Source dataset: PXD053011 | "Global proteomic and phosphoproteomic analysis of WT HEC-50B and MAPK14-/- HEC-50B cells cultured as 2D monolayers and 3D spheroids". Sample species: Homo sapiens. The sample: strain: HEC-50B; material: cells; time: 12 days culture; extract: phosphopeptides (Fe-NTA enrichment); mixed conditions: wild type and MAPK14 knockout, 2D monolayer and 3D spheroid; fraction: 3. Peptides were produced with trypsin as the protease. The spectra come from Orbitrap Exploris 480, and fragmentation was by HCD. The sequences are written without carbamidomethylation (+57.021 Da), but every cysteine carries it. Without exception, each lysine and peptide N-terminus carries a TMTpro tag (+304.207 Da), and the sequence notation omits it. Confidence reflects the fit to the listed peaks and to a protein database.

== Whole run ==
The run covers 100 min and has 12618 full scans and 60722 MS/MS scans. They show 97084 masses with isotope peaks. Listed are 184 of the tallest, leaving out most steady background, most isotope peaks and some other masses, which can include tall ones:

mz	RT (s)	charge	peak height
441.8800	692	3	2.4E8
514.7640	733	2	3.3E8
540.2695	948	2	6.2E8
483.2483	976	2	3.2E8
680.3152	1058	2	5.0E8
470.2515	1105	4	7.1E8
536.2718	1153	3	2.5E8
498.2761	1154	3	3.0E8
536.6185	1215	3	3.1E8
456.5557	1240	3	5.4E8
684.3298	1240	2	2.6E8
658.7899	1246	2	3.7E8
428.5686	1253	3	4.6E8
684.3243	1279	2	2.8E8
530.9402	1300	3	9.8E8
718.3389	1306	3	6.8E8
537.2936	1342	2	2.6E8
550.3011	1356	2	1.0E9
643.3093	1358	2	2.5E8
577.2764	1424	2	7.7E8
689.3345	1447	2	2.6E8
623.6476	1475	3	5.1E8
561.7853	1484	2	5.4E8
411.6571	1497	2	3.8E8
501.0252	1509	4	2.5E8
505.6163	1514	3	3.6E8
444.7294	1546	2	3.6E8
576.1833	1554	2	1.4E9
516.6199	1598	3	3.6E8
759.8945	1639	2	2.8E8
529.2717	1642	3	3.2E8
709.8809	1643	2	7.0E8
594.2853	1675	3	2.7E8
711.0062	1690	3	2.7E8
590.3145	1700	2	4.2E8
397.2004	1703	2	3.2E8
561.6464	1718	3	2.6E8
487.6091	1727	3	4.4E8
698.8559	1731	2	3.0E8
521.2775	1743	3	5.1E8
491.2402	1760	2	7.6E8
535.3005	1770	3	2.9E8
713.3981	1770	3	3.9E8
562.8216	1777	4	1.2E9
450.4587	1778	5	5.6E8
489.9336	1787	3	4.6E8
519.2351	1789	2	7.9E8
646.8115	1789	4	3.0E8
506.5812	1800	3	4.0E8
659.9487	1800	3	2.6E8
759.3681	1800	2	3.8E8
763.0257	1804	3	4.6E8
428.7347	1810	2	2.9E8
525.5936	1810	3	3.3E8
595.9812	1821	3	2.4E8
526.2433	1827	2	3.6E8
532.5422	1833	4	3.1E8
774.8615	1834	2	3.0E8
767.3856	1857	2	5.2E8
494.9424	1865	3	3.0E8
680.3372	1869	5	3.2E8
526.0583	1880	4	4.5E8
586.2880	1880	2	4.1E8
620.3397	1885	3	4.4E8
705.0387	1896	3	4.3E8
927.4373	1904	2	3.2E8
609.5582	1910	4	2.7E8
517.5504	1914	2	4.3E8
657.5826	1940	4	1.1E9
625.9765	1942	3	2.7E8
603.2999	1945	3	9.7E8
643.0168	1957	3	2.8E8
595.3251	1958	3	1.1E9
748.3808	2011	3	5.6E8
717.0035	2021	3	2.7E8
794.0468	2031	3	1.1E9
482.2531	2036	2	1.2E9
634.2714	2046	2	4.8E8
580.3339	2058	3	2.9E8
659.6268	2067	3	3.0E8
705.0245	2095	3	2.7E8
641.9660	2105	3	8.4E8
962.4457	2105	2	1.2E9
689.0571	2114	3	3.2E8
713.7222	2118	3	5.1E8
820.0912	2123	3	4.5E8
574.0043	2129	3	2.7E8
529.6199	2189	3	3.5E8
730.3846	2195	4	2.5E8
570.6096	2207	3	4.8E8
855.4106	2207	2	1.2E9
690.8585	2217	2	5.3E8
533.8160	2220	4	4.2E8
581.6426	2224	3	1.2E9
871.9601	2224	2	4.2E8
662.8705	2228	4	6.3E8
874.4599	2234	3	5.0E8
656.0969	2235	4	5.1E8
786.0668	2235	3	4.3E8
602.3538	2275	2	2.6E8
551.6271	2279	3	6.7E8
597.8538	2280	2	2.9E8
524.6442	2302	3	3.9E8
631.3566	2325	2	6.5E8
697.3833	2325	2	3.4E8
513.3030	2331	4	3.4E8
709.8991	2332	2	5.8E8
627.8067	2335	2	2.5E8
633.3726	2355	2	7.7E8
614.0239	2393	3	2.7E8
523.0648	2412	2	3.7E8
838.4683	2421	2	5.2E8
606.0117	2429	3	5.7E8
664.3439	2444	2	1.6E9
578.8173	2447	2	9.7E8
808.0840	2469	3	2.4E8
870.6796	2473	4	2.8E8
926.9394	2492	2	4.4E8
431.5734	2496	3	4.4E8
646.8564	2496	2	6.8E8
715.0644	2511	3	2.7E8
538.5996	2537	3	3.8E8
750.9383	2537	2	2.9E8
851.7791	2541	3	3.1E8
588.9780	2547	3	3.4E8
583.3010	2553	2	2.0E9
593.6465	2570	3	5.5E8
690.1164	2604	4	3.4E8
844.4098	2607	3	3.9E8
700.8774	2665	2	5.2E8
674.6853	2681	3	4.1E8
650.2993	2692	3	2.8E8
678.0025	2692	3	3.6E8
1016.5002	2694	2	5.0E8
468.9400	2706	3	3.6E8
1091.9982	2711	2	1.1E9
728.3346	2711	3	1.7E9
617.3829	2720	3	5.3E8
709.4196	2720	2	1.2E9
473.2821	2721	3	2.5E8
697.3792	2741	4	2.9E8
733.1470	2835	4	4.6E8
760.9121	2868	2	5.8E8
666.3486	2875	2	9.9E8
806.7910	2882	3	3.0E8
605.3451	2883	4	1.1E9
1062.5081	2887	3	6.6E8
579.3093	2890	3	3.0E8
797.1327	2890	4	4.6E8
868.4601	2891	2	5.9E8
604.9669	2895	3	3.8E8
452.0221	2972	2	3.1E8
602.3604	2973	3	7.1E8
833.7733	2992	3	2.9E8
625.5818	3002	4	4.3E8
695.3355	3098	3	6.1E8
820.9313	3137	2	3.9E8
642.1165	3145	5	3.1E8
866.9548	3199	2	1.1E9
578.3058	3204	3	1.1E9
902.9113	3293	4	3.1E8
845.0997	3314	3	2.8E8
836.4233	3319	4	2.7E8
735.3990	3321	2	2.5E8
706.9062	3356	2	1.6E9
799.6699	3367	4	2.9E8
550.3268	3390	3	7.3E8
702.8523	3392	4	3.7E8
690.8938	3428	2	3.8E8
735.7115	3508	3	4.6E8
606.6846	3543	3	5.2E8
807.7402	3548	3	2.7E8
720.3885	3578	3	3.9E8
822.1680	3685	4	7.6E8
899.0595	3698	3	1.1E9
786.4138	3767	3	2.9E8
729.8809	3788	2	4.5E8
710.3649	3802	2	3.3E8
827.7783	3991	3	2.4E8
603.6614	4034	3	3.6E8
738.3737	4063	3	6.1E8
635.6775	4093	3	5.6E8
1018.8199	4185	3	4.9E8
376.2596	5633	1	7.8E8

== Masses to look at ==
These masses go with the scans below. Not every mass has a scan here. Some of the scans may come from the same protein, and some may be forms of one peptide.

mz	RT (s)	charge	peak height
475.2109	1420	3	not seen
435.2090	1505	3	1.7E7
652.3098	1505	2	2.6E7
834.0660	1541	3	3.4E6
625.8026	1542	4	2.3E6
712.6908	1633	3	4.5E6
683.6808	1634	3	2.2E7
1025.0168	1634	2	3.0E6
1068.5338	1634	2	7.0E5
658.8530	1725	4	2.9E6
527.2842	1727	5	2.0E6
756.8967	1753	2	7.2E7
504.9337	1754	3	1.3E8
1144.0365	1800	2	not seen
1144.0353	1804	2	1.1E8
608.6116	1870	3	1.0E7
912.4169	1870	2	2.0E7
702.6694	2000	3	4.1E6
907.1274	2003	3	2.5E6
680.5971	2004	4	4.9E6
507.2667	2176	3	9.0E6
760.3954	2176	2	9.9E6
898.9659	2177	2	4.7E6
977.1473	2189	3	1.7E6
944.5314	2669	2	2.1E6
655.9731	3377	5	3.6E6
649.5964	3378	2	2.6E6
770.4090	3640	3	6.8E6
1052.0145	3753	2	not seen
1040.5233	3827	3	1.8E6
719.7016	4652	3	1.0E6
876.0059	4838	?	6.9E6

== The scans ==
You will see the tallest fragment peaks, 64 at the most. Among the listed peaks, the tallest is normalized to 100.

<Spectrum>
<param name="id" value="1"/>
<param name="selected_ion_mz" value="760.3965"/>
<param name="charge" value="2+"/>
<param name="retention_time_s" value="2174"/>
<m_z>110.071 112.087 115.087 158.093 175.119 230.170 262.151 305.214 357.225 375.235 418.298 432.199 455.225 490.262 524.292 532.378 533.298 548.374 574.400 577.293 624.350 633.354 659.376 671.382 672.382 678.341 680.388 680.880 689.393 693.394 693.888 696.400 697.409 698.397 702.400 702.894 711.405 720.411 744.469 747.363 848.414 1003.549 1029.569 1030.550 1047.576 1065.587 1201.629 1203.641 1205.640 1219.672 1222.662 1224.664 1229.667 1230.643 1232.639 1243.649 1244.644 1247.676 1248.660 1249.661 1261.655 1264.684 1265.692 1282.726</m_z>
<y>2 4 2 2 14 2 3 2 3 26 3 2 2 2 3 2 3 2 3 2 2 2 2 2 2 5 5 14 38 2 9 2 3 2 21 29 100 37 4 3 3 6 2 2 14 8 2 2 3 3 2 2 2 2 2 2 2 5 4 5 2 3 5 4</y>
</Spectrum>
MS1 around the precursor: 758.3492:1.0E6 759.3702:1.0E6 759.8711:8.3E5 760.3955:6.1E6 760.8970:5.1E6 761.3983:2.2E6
Annotated peaks: 175.119: y1, 262.151: y2, 375.235: y3, 490.262: y4, 577.293: y5, 678.341: y6, 418.298: b1, 574.400: b2, 158.093: y1-NH3, 357.225: y3-H2O, 747.363: y7-H3PO4, 848.414: y8-H3PO4, 744.469: b4-H3PO4, 1047.576: b7-H3PO4, 524.292: b7-H3PO4++, 624.350: b9-H3PO4++, 711.405: prec-H3PO4++, 112.087: imm. R-NH3, 305.214: intact tag
ID: LRTS[+79.9663]TSDLSR
Est. probability: 90%
Lower-ranked matches: LRT[+79.9663]STSDLSR [10%]
The fragments leave the site open.
Source protein: Rho GTPase-activating protein 21 (ARHGAP21, Q5T5U3)

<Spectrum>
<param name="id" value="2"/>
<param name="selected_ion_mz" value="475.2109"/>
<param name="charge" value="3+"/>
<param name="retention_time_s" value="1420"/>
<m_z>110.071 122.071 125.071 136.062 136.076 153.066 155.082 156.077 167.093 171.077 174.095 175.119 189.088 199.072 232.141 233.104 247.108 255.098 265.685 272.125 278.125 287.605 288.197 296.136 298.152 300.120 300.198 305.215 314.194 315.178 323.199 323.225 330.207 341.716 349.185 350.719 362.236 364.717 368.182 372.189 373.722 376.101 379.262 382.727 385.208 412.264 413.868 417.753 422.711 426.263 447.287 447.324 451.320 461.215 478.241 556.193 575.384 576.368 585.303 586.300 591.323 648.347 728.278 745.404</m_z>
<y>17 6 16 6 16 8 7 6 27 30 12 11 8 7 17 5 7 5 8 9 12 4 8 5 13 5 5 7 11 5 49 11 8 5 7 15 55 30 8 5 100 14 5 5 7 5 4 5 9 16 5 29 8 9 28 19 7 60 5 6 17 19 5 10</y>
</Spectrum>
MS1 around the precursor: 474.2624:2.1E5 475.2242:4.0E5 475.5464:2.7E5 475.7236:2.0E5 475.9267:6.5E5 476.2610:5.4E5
Annotated peaks: -
ID: not identified

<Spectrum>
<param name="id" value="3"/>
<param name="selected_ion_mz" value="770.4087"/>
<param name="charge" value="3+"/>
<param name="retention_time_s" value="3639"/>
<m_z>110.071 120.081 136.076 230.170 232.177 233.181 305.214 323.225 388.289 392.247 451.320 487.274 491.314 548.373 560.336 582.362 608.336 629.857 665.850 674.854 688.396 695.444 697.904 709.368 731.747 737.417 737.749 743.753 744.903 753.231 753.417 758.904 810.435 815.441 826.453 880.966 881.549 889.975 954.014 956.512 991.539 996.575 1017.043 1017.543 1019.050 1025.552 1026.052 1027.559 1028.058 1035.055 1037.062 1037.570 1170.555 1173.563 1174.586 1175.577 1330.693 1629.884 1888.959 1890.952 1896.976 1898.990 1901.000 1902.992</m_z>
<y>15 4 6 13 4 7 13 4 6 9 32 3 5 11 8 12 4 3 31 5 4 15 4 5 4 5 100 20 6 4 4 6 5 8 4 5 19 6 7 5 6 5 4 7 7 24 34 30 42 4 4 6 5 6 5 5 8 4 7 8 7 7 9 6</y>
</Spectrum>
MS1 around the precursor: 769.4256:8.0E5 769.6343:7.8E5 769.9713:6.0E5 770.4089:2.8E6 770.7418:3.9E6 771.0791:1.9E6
Annotated peaks: 451.320: y1, 582.362: y2, 695.444: y3, 881.549: y5, 996.575: y6, 697.904: y9++, 826.453: y11++, 392.247: b1, 491.314: b2, 753.417: y10-H2O++, 560.336: b3-H3PO4, 688.396: b4-H3PO4, 487.274: b6-H3PO4++, 608.336: b8-H3PO4++, 1330.693: b9-H3PO4, 665.850: b9-H3PO4++, 709.368: b10-H3PO4++, 758.904: b11-H3PO4++, 1629.884: b12-H3PO4, 815.441: b12-H3PO4++, 880.966: b13-H3PO4++, 737.749: prec-H3PO4+++, 305.214: intact tag
ID: SVS[+79.9663]QERLEDSVLMK
Est. probability: 99%
Source protein: Rho GTPase-activating protein 21 (ARHGAP21, Q5T5U3)

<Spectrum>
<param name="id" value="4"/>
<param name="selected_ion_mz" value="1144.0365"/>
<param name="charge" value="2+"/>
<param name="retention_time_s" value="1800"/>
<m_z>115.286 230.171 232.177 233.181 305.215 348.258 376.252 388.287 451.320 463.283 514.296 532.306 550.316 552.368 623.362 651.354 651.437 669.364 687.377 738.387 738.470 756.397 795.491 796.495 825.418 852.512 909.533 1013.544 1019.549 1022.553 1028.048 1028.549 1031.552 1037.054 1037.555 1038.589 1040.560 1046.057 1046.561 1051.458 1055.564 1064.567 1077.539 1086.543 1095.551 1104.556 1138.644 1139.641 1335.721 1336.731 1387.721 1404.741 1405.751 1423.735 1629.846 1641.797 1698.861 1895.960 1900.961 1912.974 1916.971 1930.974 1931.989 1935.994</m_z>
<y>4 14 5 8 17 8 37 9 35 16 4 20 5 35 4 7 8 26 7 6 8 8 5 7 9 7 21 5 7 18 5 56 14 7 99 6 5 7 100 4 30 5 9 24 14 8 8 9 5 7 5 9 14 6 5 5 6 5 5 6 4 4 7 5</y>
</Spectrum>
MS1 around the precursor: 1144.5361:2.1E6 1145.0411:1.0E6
Annotated peaks: 451.320: y1, 552.368: y2, 651.437: y3, 738.470: y4, 795.491: y5, 852.512: y6, 909.533: y7, 1138.644: y9, 376.252: b1, 463.283: b2, 550.316: b3, 687.377: b4, 1335.721: y11-H3PO4, 532.306: b3-H2O, 669.364: b4-H2O, 756.397: b5-H3PO4, 1051.458: b7-H3PO4, 348.258: a1, 305.215: intact tag, 1139.641: y9 iso1, 1336.731: y11-H3PO4 iso1
ID: ASSHS[+79.9663]S[+79.9663]QTQGGGSVTK
Est. probability: 95%
Source protein: Prelamin-A/C (LMNA, P02545)

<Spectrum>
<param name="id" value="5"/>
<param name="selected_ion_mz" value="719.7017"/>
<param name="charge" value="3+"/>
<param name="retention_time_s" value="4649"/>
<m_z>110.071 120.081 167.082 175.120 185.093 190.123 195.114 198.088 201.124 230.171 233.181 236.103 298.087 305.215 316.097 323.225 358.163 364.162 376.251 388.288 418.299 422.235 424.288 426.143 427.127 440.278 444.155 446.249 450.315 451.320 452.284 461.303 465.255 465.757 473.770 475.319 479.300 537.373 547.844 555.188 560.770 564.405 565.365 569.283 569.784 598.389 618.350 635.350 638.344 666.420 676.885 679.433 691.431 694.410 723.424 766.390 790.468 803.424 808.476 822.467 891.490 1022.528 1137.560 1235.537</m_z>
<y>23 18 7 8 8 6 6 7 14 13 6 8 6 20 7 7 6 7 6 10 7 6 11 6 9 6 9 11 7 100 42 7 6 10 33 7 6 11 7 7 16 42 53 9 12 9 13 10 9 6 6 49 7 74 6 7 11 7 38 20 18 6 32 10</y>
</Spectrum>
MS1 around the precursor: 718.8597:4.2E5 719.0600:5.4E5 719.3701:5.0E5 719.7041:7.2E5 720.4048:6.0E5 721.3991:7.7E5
Annotated peaks: 451.320: y1, 564.405: y2, 679.433: y3, 808.476: y4, 452.284: b1, 565.365: b2, 694.410: b3, 822.467: b4, 1235.537: b7, 790.468: y4-H2O, 891.490: b5-H3PO4, 1022.528: b6-H3PO4, 1137.560: b7-H3PO4, 424.288: a1, 537.373: a2, 666.420: a3, 358.163: int DIE, 120.081: imm. F, 305.215: intact tag
ID: FLEQS[+79.9663]MDIEDLK with an M+1 precursor
Est. probability: 99%
Source protein: Chromosome-associated kinesin KIF4A (KIF4A, O95239) (or a close relative)

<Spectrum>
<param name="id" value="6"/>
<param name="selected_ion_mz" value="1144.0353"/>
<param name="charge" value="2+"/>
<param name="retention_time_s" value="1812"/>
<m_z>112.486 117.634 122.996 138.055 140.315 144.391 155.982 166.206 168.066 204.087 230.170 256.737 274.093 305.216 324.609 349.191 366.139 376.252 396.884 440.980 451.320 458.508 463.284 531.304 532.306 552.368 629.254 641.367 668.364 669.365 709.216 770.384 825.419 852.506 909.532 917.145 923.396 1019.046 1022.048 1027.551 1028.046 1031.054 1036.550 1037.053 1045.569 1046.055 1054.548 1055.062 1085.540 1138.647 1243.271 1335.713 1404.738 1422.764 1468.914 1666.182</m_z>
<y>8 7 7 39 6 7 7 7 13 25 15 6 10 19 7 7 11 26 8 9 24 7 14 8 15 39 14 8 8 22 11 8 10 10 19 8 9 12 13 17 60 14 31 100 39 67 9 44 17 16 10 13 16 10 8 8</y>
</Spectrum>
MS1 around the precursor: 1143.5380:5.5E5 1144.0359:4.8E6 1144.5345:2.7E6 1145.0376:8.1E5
Same precursor as scan 4 and at about the same time. A modification may sit on another residue here, which would move the fragments between the two sites. Recurring here: scan 4's b1, b2, y1, y2, y6, y7 and y9.
Annotated peaks: 451.320: y1, 552.368: y2, 852.506: y6, 909.532: y7, 1138.647: y9, 376.252: b1, 463.284: b2, 1335.713: y11-H3PO4, 668.364: y11-H3PO4++, 1422.764: y12-H3PO4, 532.306: b3-H3PO4, 669.365: b4-H3PO4, 923.396: b6-H3PO4, 305.216: intact tag
ID: ASS[+79.9663]HSS[+79.9663]QTQGGGSVTK
Est. probability: 80%
Lower-ranked matches: ASSHS[+79.9663]S[+79.9663]QTQGGGSVTK [10%]; ASS[+79.9663]HS[+79.9663]SQTQGGGSVTK [5%]
The fragments leave the site open.
Source protein: Prelamin-A/C (LMNA, P02545)

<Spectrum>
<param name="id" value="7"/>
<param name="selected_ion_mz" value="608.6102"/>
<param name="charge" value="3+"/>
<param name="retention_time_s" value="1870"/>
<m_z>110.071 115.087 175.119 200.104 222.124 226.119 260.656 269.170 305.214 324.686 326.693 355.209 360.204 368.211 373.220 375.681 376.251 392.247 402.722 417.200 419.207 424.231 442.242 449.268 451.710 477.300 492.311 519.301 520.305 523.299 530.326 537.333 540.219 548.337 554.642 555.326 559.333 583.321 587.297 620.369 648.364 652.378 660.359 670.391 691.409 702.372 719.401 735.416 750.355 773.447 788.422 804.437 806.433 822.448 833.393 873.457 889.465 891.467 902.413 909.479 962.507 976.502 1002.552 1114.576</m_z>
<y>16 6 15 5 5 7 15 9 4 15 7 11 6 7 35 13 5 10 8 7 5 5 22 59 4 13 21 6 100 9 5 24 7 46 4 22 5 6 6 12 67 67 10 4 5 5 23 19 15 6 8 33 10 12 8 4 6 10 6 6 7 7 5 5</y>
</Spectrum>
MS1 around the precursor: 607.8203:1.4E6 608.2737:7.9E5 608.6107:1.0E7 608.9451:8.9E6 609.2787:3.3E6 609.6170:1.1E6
Annotated peaks: 175.119: y1, 373.220: y3, 540.219: y4, 750.355: y6, 375.681: y6++, 392.247: b1, 449.268: b2, 520.305: b3, 648.364: b4, 719.401: b5, 806.433: b6, 355.209: y3-H2O, 442.242: y4-H3PO4, 555.326: y5-H3PO4, 652.378: y6-H3PO4, 326.693: y6-H3PO4++, 833.393: y7-H3PO4, 417.200: y7-H3PO4++, 702.372: b5-NH3, 788.422: b6-H2O, 976.502: b8-H3PO4, 492.311: a3, 620.369: a4, 691.409: a5, 200.104: int AQ, 305.214: intact tag
ID: SGAQASST[+79.9663]PLS[+79.9663]PTR
Est. probability: 85%
Source protein: Prelamin-A/C (LMNA, P02545)

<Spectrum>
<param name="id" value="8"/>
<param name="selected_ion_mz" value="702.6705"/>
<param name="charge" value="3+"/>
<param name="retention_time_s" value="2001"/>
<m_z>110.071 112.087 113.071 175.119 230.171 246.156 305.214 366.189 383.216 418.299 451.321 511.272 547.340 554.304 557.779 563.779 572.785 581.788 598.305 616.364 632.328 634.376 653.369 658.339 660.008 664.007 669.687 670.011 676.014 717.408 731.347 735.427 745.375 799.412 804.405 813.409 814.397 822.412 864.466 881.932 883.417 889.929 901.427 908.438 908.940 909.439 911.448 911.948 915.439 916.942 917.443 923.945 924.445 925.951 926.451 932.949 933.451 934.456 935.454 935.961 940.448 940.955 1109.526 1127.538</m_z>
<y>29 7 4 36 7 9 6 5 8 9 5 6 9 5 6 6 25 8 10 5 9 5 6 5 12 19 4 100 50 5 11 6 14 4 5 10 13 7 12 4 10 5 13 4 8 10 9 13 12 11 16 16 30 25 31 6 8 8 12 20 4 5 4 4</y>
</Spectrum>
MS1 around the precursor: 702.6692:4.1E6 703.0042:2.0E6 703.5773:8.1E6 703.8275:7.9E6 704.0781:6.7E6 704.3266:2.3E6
Annotated peaks: 175.119: y1, 246.156: y2, 383.216: y3, 511.272: y4, 598.305: y5, 745.375: y6, 418.299: b1, 547.340: b2, 634.376: b3, 735.427: b4, 864.466: b5, 554.304: b7++, 366.189: y3-NH3, 814.397: y7-H3PO4, 901.427: y8-H3PO4, 572.785: y10-H3PO4++, 731.347: y13-H3PO4++, 616.364: b3-H2O, 717.408: b4-H2O, 632.328: b9-H3PO4++, 813.409: b12-H3PO4++, 881.932: b13-H3PO4++, 670.011: prec-H3PO4+++, 110.071: imm. H, 112.087: imm. R-NH3, 305.214: intact tag
ID: LESTESRSS[+79.9663]FSQHAR
Est. probability: 90%
Lower-ranked matches: LESTESRS[+79.9663]SFSQHAR [5%]
The fragments leave the site open.
Source protein: Prelamin-A/C (LMNA, P02545)

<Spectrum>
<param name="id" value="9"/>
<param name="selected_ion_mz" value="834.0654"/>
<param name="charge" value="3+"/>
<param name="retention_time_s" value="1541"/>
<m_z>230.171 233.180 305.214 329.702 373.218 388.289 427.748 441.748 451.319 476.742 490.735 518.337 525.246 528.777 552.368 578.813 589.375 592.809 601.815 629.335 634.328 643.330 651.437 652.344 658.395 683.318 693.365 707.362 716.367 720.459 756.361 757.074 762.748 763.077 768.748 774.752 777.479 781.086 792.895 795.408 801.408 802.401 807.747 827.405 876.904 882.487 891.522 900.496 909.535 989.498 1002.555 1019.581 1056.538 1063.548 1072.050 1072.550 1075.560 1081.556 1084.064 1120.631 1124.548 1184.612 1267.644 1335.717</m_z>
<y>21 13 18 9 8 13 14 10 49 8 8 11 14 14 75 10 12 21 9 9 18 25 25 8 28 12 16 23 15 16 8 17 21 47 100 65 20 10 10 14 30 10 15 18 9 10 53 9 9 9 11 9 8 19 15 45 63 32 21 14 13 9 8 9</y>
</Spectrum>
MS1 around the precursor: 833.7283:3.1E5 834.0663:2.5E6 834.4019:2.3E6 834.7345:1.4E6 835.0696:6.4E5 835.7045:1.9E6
Compared with scan 4, this peptide measures about 213.12 Da heavier. The peaks in common include that scan's y1, y2 and y3. Moved by the same mass: scan 4's b1 to 589.375 (b3 here).
Annotated peaks: 451.319: y1, 552.368: y2, 651.437: y3, 989.498: y7, 518.337: b2, 589.375: b3, 490.735: b6++, 720.459: y4-H3PO4, 777.479: y5-H3PO4, 891.522: y7-H3PO4, 1019.581: y8-H3PO4, 1120.631: y9-H3PO4, 1335.717: y11-H3PO4, 658.395: b4-H3PO4, 329.702: b4-H3PO4++, 373.218: b5-H3PO4++, 882.487: b6-H3PO4, 441.748: b6-H3PO4++, 525.246: b7-H2O++, 528.777: b8-H3PO4++, 1184.612: b9-H3PO4, 592.809: b9-H3PO4++, 643.330: b10-H3PO4++, 683.318: b10-H2O++, 707.362: b11-H3PO4++, 792.895: b14-H3PO4++, 801.408: prec-H3PO4+++, 305.214: intact tag
ID: GRAS[+79.9663]SHSSQTQGGGS[+79.9663]VTK
Est. probability: 90%
Lower-ranked matches: GRASS[+79.9663]HSSQTQGGGS[+79.9663]VTK [10%]
The fragments leave the site open.
Source protein: Prelamin-A/C (LMNA, P02545)

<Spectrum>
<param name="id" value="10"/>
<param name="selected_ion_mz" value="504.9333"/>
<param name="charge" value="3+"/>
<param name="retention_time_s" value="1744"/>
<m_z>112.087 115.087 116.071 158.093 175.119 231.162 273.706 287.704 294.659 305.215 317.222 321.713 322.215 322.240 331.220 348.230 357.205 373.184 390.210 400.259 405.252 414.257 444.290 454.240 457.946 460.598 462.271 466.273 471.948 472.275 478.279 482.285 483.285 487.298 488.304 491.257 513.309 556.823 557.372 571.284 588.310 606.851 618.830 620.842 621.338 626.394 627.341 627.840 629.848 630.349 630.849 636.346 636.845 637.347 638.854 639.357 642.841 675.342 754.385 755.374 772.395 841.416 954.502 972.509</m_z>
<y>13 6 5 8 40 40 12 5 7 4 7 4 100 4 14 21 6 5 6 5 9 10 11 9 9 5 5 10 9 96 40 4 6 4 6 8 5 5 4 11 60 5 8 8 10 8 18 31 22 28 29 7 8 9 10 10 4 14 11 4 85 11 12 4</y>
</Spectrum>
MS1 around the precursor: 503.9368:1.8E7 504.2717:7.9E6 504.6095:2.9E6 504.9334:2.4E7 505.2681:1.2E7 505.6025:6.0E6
Annotated peaks: 175.119: y1, 390.210: y3, 491.257: y4, 588.310: y5, 294.659: y5++, 675.342: y6, 772.395: y7, 231.162: b1++, 287.704: b2++, 158.093: y1-NH3, 373.184: y3-NH3, 571.284: y5-NH3, 754.385: y7-H2O, 755.374: y7-NH3, 841.416: y8-H3PO4, 954.502: y9-H3PO4, 557.372: b2-NH3, 322.215: b3-H3PO4++, 414.257: b5-H3PO4++, 454.240: b5-H2O++, 513.309: b7-H3PO4++, 556.823: b8-H3PO4++, 472.275: prec-H3PO4+++, 112.087: imm. R-NH3, 305.215: intact tag
ID: RLS[+79.9663]PSPTSQR
Est. probability: 99%
Source protein: Prelamin-A/C (LMNA, P02545)

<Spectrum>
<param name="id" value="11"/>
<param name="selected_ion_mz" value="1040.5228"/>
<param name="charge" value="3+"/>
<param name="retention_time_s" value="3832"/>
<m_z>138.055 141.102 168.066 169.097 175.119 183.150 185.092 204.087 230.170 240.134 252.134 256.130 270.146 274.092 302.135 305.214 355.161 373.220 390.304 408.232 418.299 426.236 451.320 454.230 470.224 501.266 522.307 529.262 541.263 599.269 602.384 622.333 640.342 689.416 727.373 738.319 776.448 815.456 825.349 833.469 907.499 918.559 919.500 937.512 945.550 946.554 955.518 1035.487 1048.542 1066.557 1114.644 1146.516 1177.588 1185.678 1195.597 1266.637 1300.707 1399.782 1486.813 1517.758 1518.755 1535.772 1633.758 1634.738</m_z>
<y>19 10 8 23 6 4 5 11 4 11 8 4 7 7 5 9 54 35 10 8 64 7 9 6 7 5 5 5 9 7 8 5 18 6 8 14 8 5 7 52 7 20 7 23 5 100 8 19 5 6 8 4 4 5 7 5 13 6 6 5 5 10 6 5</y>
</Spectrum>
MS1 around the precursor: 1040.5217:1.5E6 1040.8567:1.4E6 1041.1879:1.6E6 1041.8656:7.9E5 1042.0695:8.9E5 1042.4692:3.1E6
Annotated peaks: 175.119: y1, 373.220: y3, 738.319: y6, 825.349: y7, 1035.487: y9, 1633.758: y15, 418.299: b1, 602.384: b3, 689.416: b4, 776.448: b5, 833.469: b6, 946.554: b7, 1114.644: b9, 1185.678: b10, 1300.707: b11, 1399.782: b12, 1486.813: b13, 640.342: y6-H3PO4, 727.373: y7-H3PO4, 937.512: y9-H3PO4, 1066.557: y10-H3PO4, 1146.516: y10-H2O, 1195.597: y11-H3PO4, 1266.637: y12-H3PO4, 1535.772: y15-H3PO4, 815.456: b6-H2O, 390.304: a1, 918.559: a7, 141.102: int PA-CO, 169.097: int PA, 185.092: int PS, 240.134: int PAA, 252.134: int PAT-H2O, 256.130: int SPA, 270.146: int PAT, 302.135: int DVS, 355.161: int PAAD, 454.230: int PAADV, 470.224: int PATAE, 529.262: int PSSSGL, 541.263: int PAADVS, 599.269: int PATAEE, 305.214: intact tag
ID: LPSSSGLPAADVSPATAEEPLSPST[+79.9663]PTR
Est. probability: 85%
Lower-ranked matches: LPSSSGLPAADVSPATAEEPLSPS[+79.9663]TPTR [10%]
The fragments leave the site open.
Source protein: Zinc finger ZZ-type and EF-hand domain-containing protein 1 (ZZEF1, O43149)

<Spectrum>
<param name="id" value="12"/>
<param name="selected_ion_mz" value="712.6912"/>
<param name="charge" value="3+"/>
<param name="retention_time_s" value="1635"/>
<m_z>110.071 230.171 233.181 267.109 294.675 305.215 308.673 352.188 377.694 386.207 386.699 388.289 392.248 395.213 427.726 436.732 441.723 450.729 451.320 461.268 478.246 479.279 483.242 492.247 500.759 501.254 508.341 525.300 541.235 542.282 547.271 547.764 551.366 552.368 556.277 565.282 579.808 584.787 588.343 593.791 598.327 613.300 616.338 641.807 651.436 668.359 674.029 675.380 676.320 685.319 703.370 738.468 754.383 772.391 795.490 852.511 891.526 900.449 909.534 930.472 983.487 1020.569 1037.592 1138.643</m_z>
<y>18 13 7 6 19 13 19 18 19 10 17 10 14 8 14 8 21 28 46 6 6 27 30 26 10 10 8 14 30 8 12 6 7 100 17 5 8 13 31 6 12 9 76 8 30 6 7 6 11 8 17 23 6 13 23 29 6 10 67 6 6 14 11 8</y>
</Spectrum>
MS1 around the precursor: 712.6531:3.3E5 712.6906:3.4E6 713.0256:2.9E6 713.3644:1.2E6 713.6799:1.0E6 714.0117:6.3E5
Against scan 4, the neutral mass is about 151.01 Da lighter. The peaks in common include that scan's y1, y2, y3, y4, y5, y6, y7 and y9.
Annotated peaks: 451.320: y1, 552.368: y2, 651.436: y3, 738.468: y4, 795.490: y5, 852.511: y6, 909.534: y7, 1037.592: y8, 1138.643: y9, 392.248: b1, 479.279: b2, 616.338: b3, 308.673: b3++, 703.370: b4, 352.188: b4++, 891.526: y7-H2O, 1020.569: y8-NH3, 668.359: y11-H3PO4++, 461.268: b2-H2O, 598.327: b3-H2O, 772.391: b5-H3PO4, 386.699: b5-H3PO4++, 900.449: b6-H3PO4, 450.729: b6-H3PO4++, 501.254: b7-H3PO4++, 541.235: b7-H2O++, 565.282: b8-H3PO4++, 593.791: b9-H3PO4++, 588.343: a3, 675.380: a4, 110.071: imm. H, 305.215: intact tag
ID: SSHSS[+79.9663]QTQGGGSVTK
Est. probability: 99%
Source protein: Prelamin-A/C (LMNA, P02545)

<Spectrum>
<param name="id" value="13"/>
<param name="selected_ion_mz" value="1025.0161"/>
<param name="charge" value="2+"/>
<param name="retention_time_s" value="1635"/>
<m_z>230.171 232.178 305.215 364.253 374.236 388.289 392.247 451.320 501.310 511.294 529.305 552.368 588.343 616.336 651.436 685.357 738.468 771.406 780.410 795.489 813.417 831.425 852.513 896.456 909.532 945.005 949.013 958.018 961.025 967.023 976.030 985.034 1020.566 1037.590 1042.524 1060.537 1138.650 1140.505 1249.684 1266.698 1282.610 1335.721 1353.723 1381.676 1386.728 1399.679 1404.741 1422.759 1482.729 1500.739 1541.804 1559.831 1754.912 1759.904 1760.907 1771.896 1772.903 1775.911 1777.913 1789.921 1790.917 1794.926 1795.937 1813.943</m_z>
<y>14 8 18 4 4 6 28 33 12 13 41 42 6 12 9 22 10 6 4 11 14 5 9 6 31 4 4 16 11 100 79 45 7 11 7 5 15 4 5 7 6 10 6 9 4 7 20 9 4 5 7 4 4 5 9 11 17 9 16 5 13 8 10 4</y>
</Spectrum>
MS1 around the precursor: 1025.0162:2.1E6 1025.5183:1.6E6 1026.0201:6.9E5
Relative to scan 12, this peptide measures about 87.03 Da lighter. The two peak together, so the shorter may have broken off the longer in the ion source. Recurring here: scan 12's y1, y2, y3, y4, y5, y6, y7 and y8. Moved by the same mass: scan 12's b3 to 529.305 (b2 here), b4 to 616.336 (b3 here).
Annotated peaks: 451.320: y1, 552.368: y2, 651.436: y3, 738.468: y4, 795.489: y5, 852.513: y6, 909.532: y7, 1037.590: y8, 1266.698: y10, 392.247: b1, 529.305: b2, 616.336: b3, 1140.505: b7, 1020.566: y8-NH3, 1335.721: y11-H3PO4, 1422.759: y12-H3PO4, 780.410: y13-H3PO4++, 511.294: b2-H2O, 685.357: b4-H3PO4, 813.417: b5-H3PO4, 1042.524: b7-H3PO4, 1399.679: b12-H3PO4, 1500.739: b13-H3PO4, 364.253: a1, 501.310: a2, 588.343: a3, 976.030: prec-H3PO4++, 305.215: intact tag
ID: SHSS[+79.9663]QTQGGGSVTK
Est. probability: 90%
Lower-ranked matches: SHSSQT[+79.9663]QGGGSVTK [5%]
The fragments leave the site open.
Source protein: Prelamin-A/C (LMNA, P02545)

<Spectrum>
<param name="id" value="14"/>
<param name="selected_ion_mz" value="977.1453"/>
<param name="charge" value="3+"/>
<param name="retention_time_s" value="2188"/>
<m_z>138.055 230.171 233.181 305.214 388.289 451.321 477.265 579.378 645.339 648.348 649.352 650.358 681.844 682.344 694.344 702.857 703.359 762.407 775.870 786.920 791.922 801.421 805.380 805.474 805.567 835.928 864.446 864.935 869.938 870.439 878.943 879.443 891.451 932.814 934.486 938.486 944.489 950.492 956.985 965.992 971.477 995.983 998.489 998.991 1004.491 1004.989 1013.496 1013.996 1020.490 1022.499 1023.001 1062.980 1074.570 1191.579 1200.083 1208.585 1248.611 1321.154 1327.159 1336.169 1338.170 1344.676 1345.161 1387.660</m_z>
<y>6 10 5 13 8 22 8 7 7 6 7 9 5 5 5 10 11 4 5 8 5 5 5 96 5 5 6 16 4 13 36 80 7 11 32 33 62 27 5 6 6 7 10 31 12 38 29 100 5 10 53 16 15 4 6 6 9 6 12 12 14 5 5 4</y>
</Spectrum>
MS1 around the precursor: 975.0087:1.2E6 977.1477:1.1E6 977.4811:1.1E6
Annotated peaks: 451.321: y1, 579.378: y2, 805.474: y4, 1074.570: y7, 477.265: b2, 762.407: b4, 891.451: b5, 1020.490: b6, 1248.611: b8, 702.857: b9++, 694.344: b9-NH3++, 835.928: b12-NH3++, 878.943: b13-H3PO4++, 1013.496: b16-H3PO4++, 305.214: intact tag, 703.359: b9++ iso1, 879.443: b13-H3PO4++ iso1, 1013.996: b16-H3PO4++ iso1
ID: GDREEEVERPVSS[+79.9663]PGDPEQK with an M+1 precursor
Est. probability: 90%
Lower-ranked matches: GDREEEVERPVS[+79.9663]SPGDPEQK with an M+1 precursor [5%]
The fragments leave the site open.
Source protein: Zinc finger ZZ-type and EF-hand domain-containing protein 1 (ZZEF1, O43149)

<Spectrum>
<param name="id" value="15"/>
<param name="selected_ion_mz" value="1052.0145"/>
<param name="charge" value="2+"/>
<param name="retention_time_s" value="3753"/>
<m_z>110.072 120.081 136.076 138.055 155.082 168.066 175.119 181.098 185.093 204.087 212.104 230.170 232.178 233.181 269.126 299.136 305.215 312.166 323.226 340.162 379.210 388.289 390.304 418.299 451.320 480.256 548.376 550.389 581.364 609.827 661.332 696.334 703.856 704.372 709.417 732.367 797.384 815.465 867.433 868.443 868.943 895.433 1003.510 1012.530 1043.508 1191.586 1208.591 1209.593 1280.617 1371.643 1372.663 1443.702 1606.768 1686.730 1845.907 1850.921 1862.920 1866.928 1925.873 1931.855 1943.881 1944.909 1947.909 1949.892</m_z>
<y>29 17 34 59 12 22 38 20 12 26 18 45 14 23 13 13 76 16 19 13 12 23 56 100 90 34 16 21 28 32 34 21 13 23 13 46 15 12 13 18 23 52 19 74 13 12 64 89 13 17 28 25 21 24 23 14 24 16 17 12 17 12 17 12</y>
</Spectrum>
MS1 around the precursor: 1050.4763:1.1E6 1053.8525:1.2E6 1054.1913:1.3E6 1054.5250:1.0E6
Annotated peaks: 175.119: y1, 379.210: y3, 480.256: y4, 696.334: y6, 797.384: y7, 1208.591: y11, 1371.643: y12, 418.299: b1, 661.332: b2, 732.367: b3, 895.433: b4, 390.304: a1, 704.372: a3, 867.433: a4, 1043.508: prec-NH3++, 299.136: int PSN, 120.081: imm. F, 136.076: imm. Y, 305.215: intact tag, 1209.593: y11 iso1
ID: IY[+79.9663]AYPSNITSETGFR
Est. probability: 99%
Source protein: Transmembrane protein 192 (TMEM192, Q8IY95)

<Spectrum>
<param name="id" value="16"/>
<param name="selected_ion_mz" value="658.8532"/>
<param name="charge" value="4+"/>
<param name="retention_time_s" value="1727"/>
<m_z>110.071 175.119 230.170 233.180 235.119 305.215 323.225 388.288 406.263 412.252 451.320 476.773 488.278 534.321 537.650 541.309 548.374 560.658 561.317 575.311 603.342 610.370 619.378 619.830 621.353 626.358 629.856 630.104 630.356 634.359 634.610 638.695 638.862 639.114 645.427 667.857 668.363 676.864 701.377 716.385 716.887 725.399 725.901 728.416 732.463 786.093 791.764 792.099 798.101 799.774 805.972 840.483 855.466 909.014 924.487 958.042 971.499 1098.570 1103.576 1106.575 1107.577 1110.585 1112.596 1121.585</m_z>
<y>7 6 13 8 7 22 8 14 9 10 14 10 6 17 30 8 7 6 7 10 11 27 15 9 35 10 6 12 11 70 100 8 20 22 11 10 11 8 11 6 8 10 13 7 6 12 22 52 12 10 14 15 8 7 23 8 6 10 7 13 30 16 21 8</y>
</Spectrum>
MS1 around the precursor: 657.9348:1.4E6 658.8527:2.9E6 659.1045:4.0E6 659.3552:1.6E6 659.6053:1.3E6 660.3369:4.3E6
Annotated peaks: 451.320: y1, 412.252: y4++, 476.773: y5++, 805.972: y8++, 537.650: y8+++, 406.263: b1, 534.321: b2, 621.353: b3, 855.466: b5, 840.483: y9-H3PO4++, 909.014: y10-H3PO4++, 603.342: b3-H2O, 701.377: b4-NH3, 924.487: b6-H3PO4, 634.359: prec-H3PO4++++, 110.071: imm. H, 305.215: intact tag, 634.610: prec-H3PO4++++ iso1
ID: TQSPHS[+79.9663]PKEESERK
Est. probability: 99%
Source protein: Rho GTPase-activating protein 21 (ARHGAP21, Q5T5U3)

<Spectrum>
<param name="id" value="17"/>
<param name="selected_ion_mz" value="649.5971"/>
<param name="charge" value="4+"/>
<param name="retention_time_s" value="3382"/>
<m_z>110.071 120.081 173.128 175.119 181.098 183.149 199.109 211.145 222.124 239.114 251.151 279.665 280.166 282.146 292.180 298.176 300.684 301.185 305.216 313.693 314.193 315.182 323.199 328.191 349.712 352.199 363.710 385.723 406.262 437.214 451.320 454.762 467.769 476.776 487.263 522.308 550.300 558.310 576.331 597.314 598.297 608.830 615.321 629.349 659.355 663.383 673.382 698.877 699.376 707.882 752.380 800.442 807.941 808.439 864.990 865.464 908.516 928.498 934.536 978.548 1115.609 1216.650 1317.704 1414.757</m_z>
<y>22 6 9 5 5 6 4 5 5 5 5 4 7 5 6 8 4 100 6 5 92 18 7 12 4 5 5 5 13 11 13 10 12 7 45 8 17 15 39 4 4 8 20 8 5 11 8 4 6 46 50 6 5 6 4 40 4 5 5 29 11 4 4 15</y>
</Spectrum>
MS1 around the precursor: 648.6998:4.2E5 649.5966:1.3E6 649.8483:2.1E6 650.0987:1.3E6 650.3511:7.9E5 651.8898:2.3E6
Annotated peaks: 175.119: y1, 487.263: y5, 615.321: y6, 752.380: y7, 865.464: y8, 978.548: y9, 1115.609: y10, 558.310: y10++, 1216.650: y11, 608.830: y11++, 1317.704: y12, 659.355: y12++, 1414.757: y13, 707.882: y13++, 807.941: y15++, 406.262: b1, 597.314: y6-H2O, 598.297: y6-NH3, 698.877: y13-H2O++, 576.331: b3-H3PO4, 673.382: b4-H3PO4, 181.098: int PT-H2O, 183.149: int PL-CO, 199.109: int PT, 211.145: int PL, 239.114: int TH, 251.151: int HL, 280.166: int PLS-H2O, 298.176: int PLS, 352.199: int THL, 437.214: int PTTH, 550.300: int PTTHL, 663.383: int PTTHLI, 110.071: imm. H, 305.216: intact tag, 699.376: y13-H2O++ iso1, 808.439: y15++ iso1
ID: TTS[+79.9663]PPLSIPTTHLIHQPAGSR
Est. probability: 85%
Lower-ranked matches: TT[+79.9663]SPPLSIPTTHLIHQPAGSR [15%]
The fragments leave the site open.
Source protein: Rho GTPase-activating protein 21 (ARHGAP21, Q5T5U3)

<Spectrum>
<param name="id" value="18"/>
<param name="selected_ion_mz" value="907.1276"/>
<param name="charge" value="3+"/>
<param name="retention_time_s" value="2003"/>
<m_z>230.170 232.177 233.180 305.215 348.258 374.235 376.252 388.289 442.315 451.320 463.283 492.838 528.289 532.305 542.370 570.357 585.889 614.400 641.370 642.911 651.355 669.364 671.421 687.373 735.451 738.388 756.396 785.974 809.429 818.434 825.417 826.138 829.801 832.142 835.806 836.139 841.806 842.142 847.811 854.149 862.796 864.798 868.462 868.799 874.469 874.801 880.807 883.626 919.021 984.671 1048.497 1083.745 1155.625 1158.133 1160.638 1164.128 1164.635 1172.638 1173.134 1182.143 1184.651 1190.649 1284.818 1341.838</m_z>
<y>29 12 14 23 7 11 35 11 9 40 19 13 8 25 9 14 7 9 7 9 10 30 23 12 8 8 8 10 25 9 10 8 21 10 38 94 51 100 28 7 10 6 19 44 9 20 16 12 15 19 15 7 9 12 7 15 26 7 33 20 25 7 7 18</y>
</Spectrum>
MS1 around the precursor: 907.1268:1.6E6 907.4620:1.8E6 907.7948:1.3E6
Against scan 4, this peptide measures about 432.30 Da heavier. Recurring here: that scan's b1, b2, b4 and y1. Shifted by that mass: that scan's y2 to 984.671 (y3 here), y3 to 1083.745 (y4 here), y6 to 1284.818 (y7 here), y7 to 1341.838 (y8 here).
Annotated peaks: 451.320: y1, 883.626: y2, 442.315: y2++, 984.671: y3, 492.838: y3++, 1083.745: y4, 542.370: y4++, 585.889: y5++, 614.400: y6++, 1284.818: y7, 642.911: y7++, 1341.838: y8, 671.421: y8++, 735.451: y9++, 785.974: y10++, 376.252: b1, 463.283: b2, 687.373: b4, 532.305: b3-H2O, 669.364: b4-H2O, 756.396: b5-H3PO4, 348.258: a1, 874.469: prec-H3PO4+++, 305.215: intact tag, 874.801: prec-H3PO4+++ iso1
ID: ASSHS[+79.9663]S[+79.9663]QTQGGGSVTKK
Est. probability: 85%
Lower-ranked matches: ASS[+79.9663]HSS[+79.9663]QTQGGGSVTKK [10%]
The fragments leave the site open.
Source protein: Prelamin-A/C (LMNA, P02545)

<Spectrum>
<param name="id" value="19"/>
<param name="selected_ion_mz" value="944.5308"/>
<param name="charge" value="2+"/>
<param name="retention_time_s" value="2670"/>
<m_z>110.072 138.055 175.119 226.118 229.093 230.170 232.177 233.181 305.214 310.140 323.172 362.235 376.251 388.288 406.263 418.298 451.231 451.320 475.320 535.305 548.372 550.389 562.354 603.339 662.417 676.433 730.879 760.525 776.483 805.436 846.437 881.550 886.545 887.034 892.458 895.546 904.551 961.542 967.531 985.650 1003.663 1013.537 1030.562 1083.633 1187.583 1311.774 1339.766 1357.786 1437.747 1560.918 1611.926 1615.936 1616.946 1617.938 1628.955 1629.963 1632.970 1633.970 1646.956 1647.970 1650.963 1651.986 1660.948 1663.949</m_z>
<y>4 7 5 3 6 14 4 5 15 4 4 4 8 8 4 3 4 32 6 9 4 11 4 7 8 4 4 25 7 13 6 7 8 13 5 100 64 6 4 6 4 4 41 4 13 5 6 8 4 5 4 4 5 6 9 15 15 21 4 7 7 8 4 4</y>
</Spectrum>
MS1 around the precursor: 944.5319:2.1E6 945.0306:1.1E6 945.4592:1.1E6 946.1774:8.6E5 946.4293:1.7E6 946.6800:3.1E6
Annotated peaks: 451.320: y1, 550.389: y2, 760.525: y4, 1083.633: y6, 362.235: b1, 475.320: b2, 562.354: b3, 805.436: b5, 961.542: b6, 1437.747: b10, 985.650: y6-H3PO4, 1030.562: b7-H3PO4, 1339.766: b10-H3PO4, 895.546: prec-H3PO4++, 305.214: intact tag
ID: GISQDRS[+79.9663]PLVK
Est. probability: 99%
Source protein: Rho GTPase-activating protein 21 (ARHGAP21, Q5T5U3)

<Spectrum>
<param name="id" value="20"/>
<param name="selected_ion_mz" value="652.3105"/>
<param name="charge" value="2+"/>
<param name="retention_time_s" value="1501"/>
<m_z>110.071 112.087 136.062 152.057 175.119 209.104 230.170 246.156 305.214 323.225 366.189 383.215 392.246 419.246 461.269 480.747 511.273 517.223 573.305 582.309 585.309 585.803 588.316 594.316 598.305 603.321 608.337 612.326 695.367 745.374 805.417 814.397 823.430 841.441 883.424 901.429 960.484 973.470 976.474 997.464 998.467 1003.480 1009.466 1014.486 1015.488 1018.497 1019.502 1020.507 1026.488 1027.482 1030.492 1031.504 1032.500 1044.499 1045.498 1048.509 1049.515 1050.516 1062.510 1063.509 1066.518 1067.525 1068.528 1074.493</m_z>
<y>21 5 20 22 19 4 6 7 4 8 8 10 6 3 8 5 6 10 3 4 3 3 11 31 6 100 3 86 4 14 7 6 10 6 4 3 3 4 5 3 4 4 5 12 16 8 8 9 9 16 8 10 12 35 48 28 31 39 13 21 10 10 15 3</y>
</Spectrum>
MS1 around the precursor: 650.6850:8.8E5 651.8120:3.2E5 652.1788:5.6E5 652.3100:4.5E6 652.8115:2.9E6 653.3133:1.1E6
Against scan 8, this peptide measures about 802.38 Da lighter. The peaks in common include that scan's y1, y2, y3, y4, y5 and y6.
Annotated peaks: 175.119: y1, 246.156: y2, 383.215: y3, 511.273: y4, 598.305: y5, 745.374: y6, 392.246: b1, 366.189: y3-NH3, 814.397: y7-H3PO4, 461.269: b2-H3PO4, 608.337: b3-H3PO4, 695.367: b4-H3PO4, 823.430: b5-H3PO4, 960.484: b6-H3PO4, 480.747: b6-H3PO4++, 603.321: prec-H3PO4++, 110.071: imm. H, 112.087: imm. R-NH3, 305.214: intact tag
ID: SS[+79.9663]FSQHAR
Est. probability: 98%
Source protein: Prelamin-A/C (LMNA, P02545)

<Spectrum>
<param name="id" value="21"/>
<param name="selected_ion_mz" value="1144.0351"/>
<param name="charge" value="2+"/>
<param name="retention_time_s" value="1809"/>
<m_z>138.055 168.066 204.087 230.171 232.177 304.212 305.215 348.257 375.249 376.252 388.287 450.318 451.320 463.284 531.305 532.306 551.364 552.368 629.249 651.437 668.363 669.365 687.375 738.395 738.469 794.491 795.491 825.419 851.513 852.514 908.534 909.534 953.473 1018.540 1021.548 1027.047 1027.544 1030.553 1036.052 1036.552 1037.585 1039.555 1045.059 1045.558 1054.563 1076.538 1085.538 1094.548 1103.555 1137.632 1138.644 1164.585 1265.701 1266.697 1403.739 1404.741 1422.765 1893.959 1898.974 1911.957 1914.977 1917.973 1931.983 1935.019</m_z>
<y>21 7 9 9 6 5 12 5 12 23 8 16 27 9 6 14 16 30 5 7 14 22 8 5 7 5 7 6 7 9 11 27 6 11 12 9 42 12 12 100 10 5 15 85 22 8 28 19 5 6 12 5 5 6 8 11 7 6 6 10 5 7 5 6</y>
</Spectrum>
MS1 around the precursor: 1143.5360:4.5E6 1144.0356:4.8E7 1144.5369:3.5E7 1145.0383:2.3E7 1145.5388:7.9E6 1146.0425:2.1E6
The same precursor as scan 4 and at about the same time. Shared peaks include scan 4's y1, y2, y3, y4, y5, y6, y7 and y9.
Annotated peaks: 451.320: y1, 552.368: y2, 651.437: y3, 738.469: y4, 795.491: y5, 852.514: y6, 909.534: y7, 1037.585: y8, 1138.644: y9, 1266.697: y10, 376.252: b1, 463.284: b2, 687.375: b4, 668.363: y11-H3PO4++, 532.306: b3-H2O, 669.365: b4-H2O, 348.257: a1, 305.215: intact tag
ID: ASSHS[+79.9663]S[+79.9663]QTQGGGSVTK
Est. probability: 55%
Lower-ranked matches: ASS[+79.9663]HSS[+79.9663]QTQGGGSVTK [30%]; ASS[+79.9663]HS[+79.9663]SQTQGGGSVTK [15%]
The fragments leave the site open.
Source protein: Prelamin-A/C (LMNA, P02545)

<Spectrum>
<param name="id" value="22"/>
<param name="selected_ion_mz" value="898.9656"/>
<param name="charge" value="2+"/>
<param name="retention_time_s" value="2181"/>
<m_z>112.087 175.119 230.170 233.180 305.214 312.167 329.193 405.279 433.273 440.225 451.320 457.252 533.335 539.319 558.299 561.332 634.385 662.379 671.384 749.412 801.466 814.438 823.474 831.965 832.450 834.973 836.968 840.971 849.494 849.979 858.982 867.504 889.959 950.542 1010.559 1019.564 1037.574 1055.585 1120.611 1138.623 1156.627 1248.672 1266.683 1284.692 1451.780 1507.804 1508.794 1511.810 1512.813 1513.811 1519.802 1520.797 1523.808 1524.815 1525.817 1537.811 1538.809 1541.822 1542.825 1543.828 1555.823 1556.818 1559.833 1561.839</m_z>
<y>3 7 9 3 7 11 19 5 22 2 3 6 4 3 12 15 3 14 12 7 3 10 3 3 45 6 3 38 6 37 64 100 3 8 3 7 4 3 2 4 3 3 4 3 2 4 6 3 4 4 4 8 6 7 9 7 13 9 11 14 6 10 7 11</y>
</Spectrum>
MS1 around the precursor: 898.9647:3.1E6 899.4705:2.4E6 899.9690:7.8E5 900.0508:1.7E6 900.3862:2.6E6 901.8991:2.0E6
Annotated peaks: 175.119: y1, 329.193: y3, 457.252: y4, 558.299: y5, 671.384: y6, 867.504: y8, 433.273: b1, 561.332: b2, 662.379: b3, 749.412: b4, 312.167: y3-NH3, 440.225: y4-NH3, 849.494: y8-H2O, 950.542: y9-H3PO4, 1037.574: y10-H3PO4, 1138.623: y11-H3PO4, 1266.683: y12-H3PO4, 832.450: b5-H3PO4, 405.279: a1, 533.335: a2, 634.385: a3, 849.979: prec-H3PO4++, 889.959: prec-H2O++, 539.319: int PVLTQ, 112.087: imm. R-NH3, 305.214: intact tag
ID: QQTST[+79.9663]PVLTQPGR
Est. probability: 99%
Source protein: Rho GTPase-activating protein 21 (ARHGAP21, Q5T5U3)

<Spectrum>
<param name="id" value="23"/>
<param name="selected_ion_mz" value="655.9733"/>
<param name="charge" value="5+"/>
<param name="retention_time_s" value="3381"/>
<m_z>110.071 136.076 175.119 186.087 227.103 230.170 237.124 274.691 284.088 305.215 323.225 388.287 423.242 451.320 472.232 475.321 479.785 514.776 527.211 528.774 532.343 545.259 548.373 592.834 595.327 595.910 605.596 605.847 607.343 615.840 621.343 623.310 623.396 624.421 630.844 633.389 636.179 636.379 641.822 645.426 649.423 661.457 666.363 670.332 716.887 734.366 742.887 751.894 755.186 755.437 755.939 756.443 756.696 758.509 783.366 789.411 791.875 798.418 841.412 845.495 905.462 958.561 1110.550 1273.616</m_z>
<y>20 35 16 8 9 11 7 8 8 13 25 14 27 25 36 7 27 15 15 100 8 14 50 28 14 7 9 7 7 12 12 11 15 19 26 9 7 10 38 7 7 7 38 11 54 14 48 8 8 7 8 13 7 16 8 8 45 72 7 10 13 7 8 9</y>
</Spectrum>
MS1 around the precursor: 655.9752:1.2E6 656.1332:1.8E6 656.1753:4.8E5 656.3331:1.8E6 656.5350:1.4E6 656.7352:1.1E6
Annotated peaks: 451.320: y1, 548.373: y2, 274.691: y2++, 661.457: y3, 758.509: y4, 595.910: y5++, 624.421: y6++, 475.321: b2, 633.389: b4, 636.179: prec-H3PO4^5, 110.071: imm. H, 305.215: intact tag, 636.379: prec-H3PO4^5 iso1
ID: GITGVEDKES[+79.9663]WHGKPLPK with an M+1 precursor
Est. probability: 75%
Lower-ranked matches: GIT[+79.9663]GVEDKESWHGKPLPK with an M+1 precursor [15%]
The fragments leave the site open.
Source protein: Transketolase (TKT, P29401)

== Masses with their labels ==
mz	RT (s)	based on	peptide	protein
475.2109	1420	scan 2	unknown	-
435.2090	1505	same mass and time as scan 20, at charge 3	SS[+79.9663]FSQHAR	LMNA
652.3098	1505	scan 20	SS[+79.9663]FSQHAR	LMNA
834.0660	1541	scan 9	GRAS[+79.9663]SHSSQTQGGGS[+79.9663]VTK (site uncertain)	LMNA
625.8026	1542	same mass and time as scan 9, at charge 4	GRAS[+79.9663]SHSSQTQGGGS[+79.9663]VTK (site uncertain)	LMNA
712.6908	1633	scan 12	SSHSS[+79.9663]QTQGGGSVTK	LMNA
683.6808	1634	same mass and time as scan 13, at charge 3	SHSS[+79.9663]QTQGGGSVTK (site uncertain)	LMNA
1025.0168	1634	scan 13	SHSS[+79.9663]QTQGGGSVTK (site uncertain)	LMNA
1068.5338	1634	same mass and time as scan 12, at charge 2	SSHSS[+79.9663]QTQGGGSVTK	LMNA
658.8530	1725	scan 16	TQSPHS[+79.9663]PKEESERK	ARHGAP21
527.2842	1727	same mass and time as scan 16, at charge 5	TQSPHS[+79.9663]PKEESERK	ARHGAP21
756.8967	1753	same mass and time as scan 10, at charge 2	RLS[+79.9663]PSPTSQR	LMNA
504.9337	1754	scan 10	RLS[+79.9663]PSPTSQR	LMNA
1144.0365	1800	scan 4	ASSHS[+79.9663]S[+79.9663]QTQGGGSVTK	LMNA
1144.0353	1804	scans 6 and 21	ASS[+79.9663]HSS[+79.9663]QTQGGGSVTK (site uncertain)	LMNA
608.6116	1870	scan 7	SGAQASST[+79.9663]PLS[+79.9663]PTR	LMNA
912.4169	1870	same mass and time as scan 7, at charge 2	SGAQASST[+79.9663]PLS[+79.9663]PTR	LMNA
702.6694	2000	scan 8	LESTESRSS[+79.9663]FSQHAR (site uncertain)	LMNA
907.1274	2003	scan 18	ASSHS[+79.9663]S[+79.9663]QTQGGGSVTKK (site uncertain)	LMNA
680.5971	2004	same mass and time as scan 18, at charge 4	ASSHS[+79.9663]S[+79.9663]QTQGGGSVTKK (site uncertain)	LMNA
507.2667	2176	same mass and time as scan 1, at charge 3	LRTS[+79.9663]TSDLSR (site uncertain)	ARHGAP21
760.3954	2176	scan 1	LRTS[+79.9663]TSDLSR (site uncertain)	ARHGAP21
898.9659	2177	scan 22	QQTST[+79.9663]PVLTQPGR	ARHGAP21
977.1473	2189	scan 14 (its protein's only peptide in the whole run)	GDREEEVERPVSS[+79.9663]PGDPEQK with an M+1 precursor (site uncertain)	ZZEF1 (rests on one peptide)
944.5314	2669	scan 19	GISQDRS[+79.9663]PLVK	ARHGAP21
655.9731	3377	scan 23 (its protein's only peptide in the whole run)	GITGVEDKES[+79.9663]WHGKPLPK with an M+1 precursor (site uncertain)	TKT (rests on one peptide)
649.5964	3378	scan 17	TTS[+79.9663]PPLSIPTTHLIHQPAGSR (site uncertain)	ARHGAP21
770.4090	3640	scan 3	SVS[+79.9663]QERLEDSVLMK	ARHGAP21
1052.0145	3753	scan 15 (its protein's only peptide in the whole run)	IY[+79.9663]AYPSNITSETGFR	TMEM192 (rests on one peptide)
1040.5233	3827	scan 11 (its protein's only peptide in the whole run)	LPSSSGLPAADVSPATAEEPLSPST[+79.9663]PTR (site uncertain)	ZZEF1 (rests on one peptide)
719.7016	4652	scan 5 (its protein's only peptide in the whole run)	FLEQS[+79.9663]MDIEDLK with an M+1 precursor	KIF4A (or a close relative) (rests on one peptide)
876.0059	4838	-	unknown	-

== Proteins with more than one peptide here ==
- Scans 1, 3, 16, 17, 19 and 22: 6 peptides of Rho GTPase-activating protein 21 (ARHGAP21, Q5T5U3). These scans cover residues 230-242, 317-337, 457-470, 610-620, 1094-1107 and 1858-1867 of its 1958 residues.
- Scans 4, 6, 7, 8, 9, 10, 12, 13, 18, 20 and 21: 9 peptides of Prelamin-A/C (LMNA, P02545). These scans cover residues 12-25, 388-397, 400-418 and 421-435 of its 664 residues.
- Scans 11 and 14: 2 peptides of Zinc finger ZZ-type and EF-hand domain-containing protein 1 (ZZEF1, O43149). These scans cover residues 1497-1524 and 2432-2451 of its 2961 residues.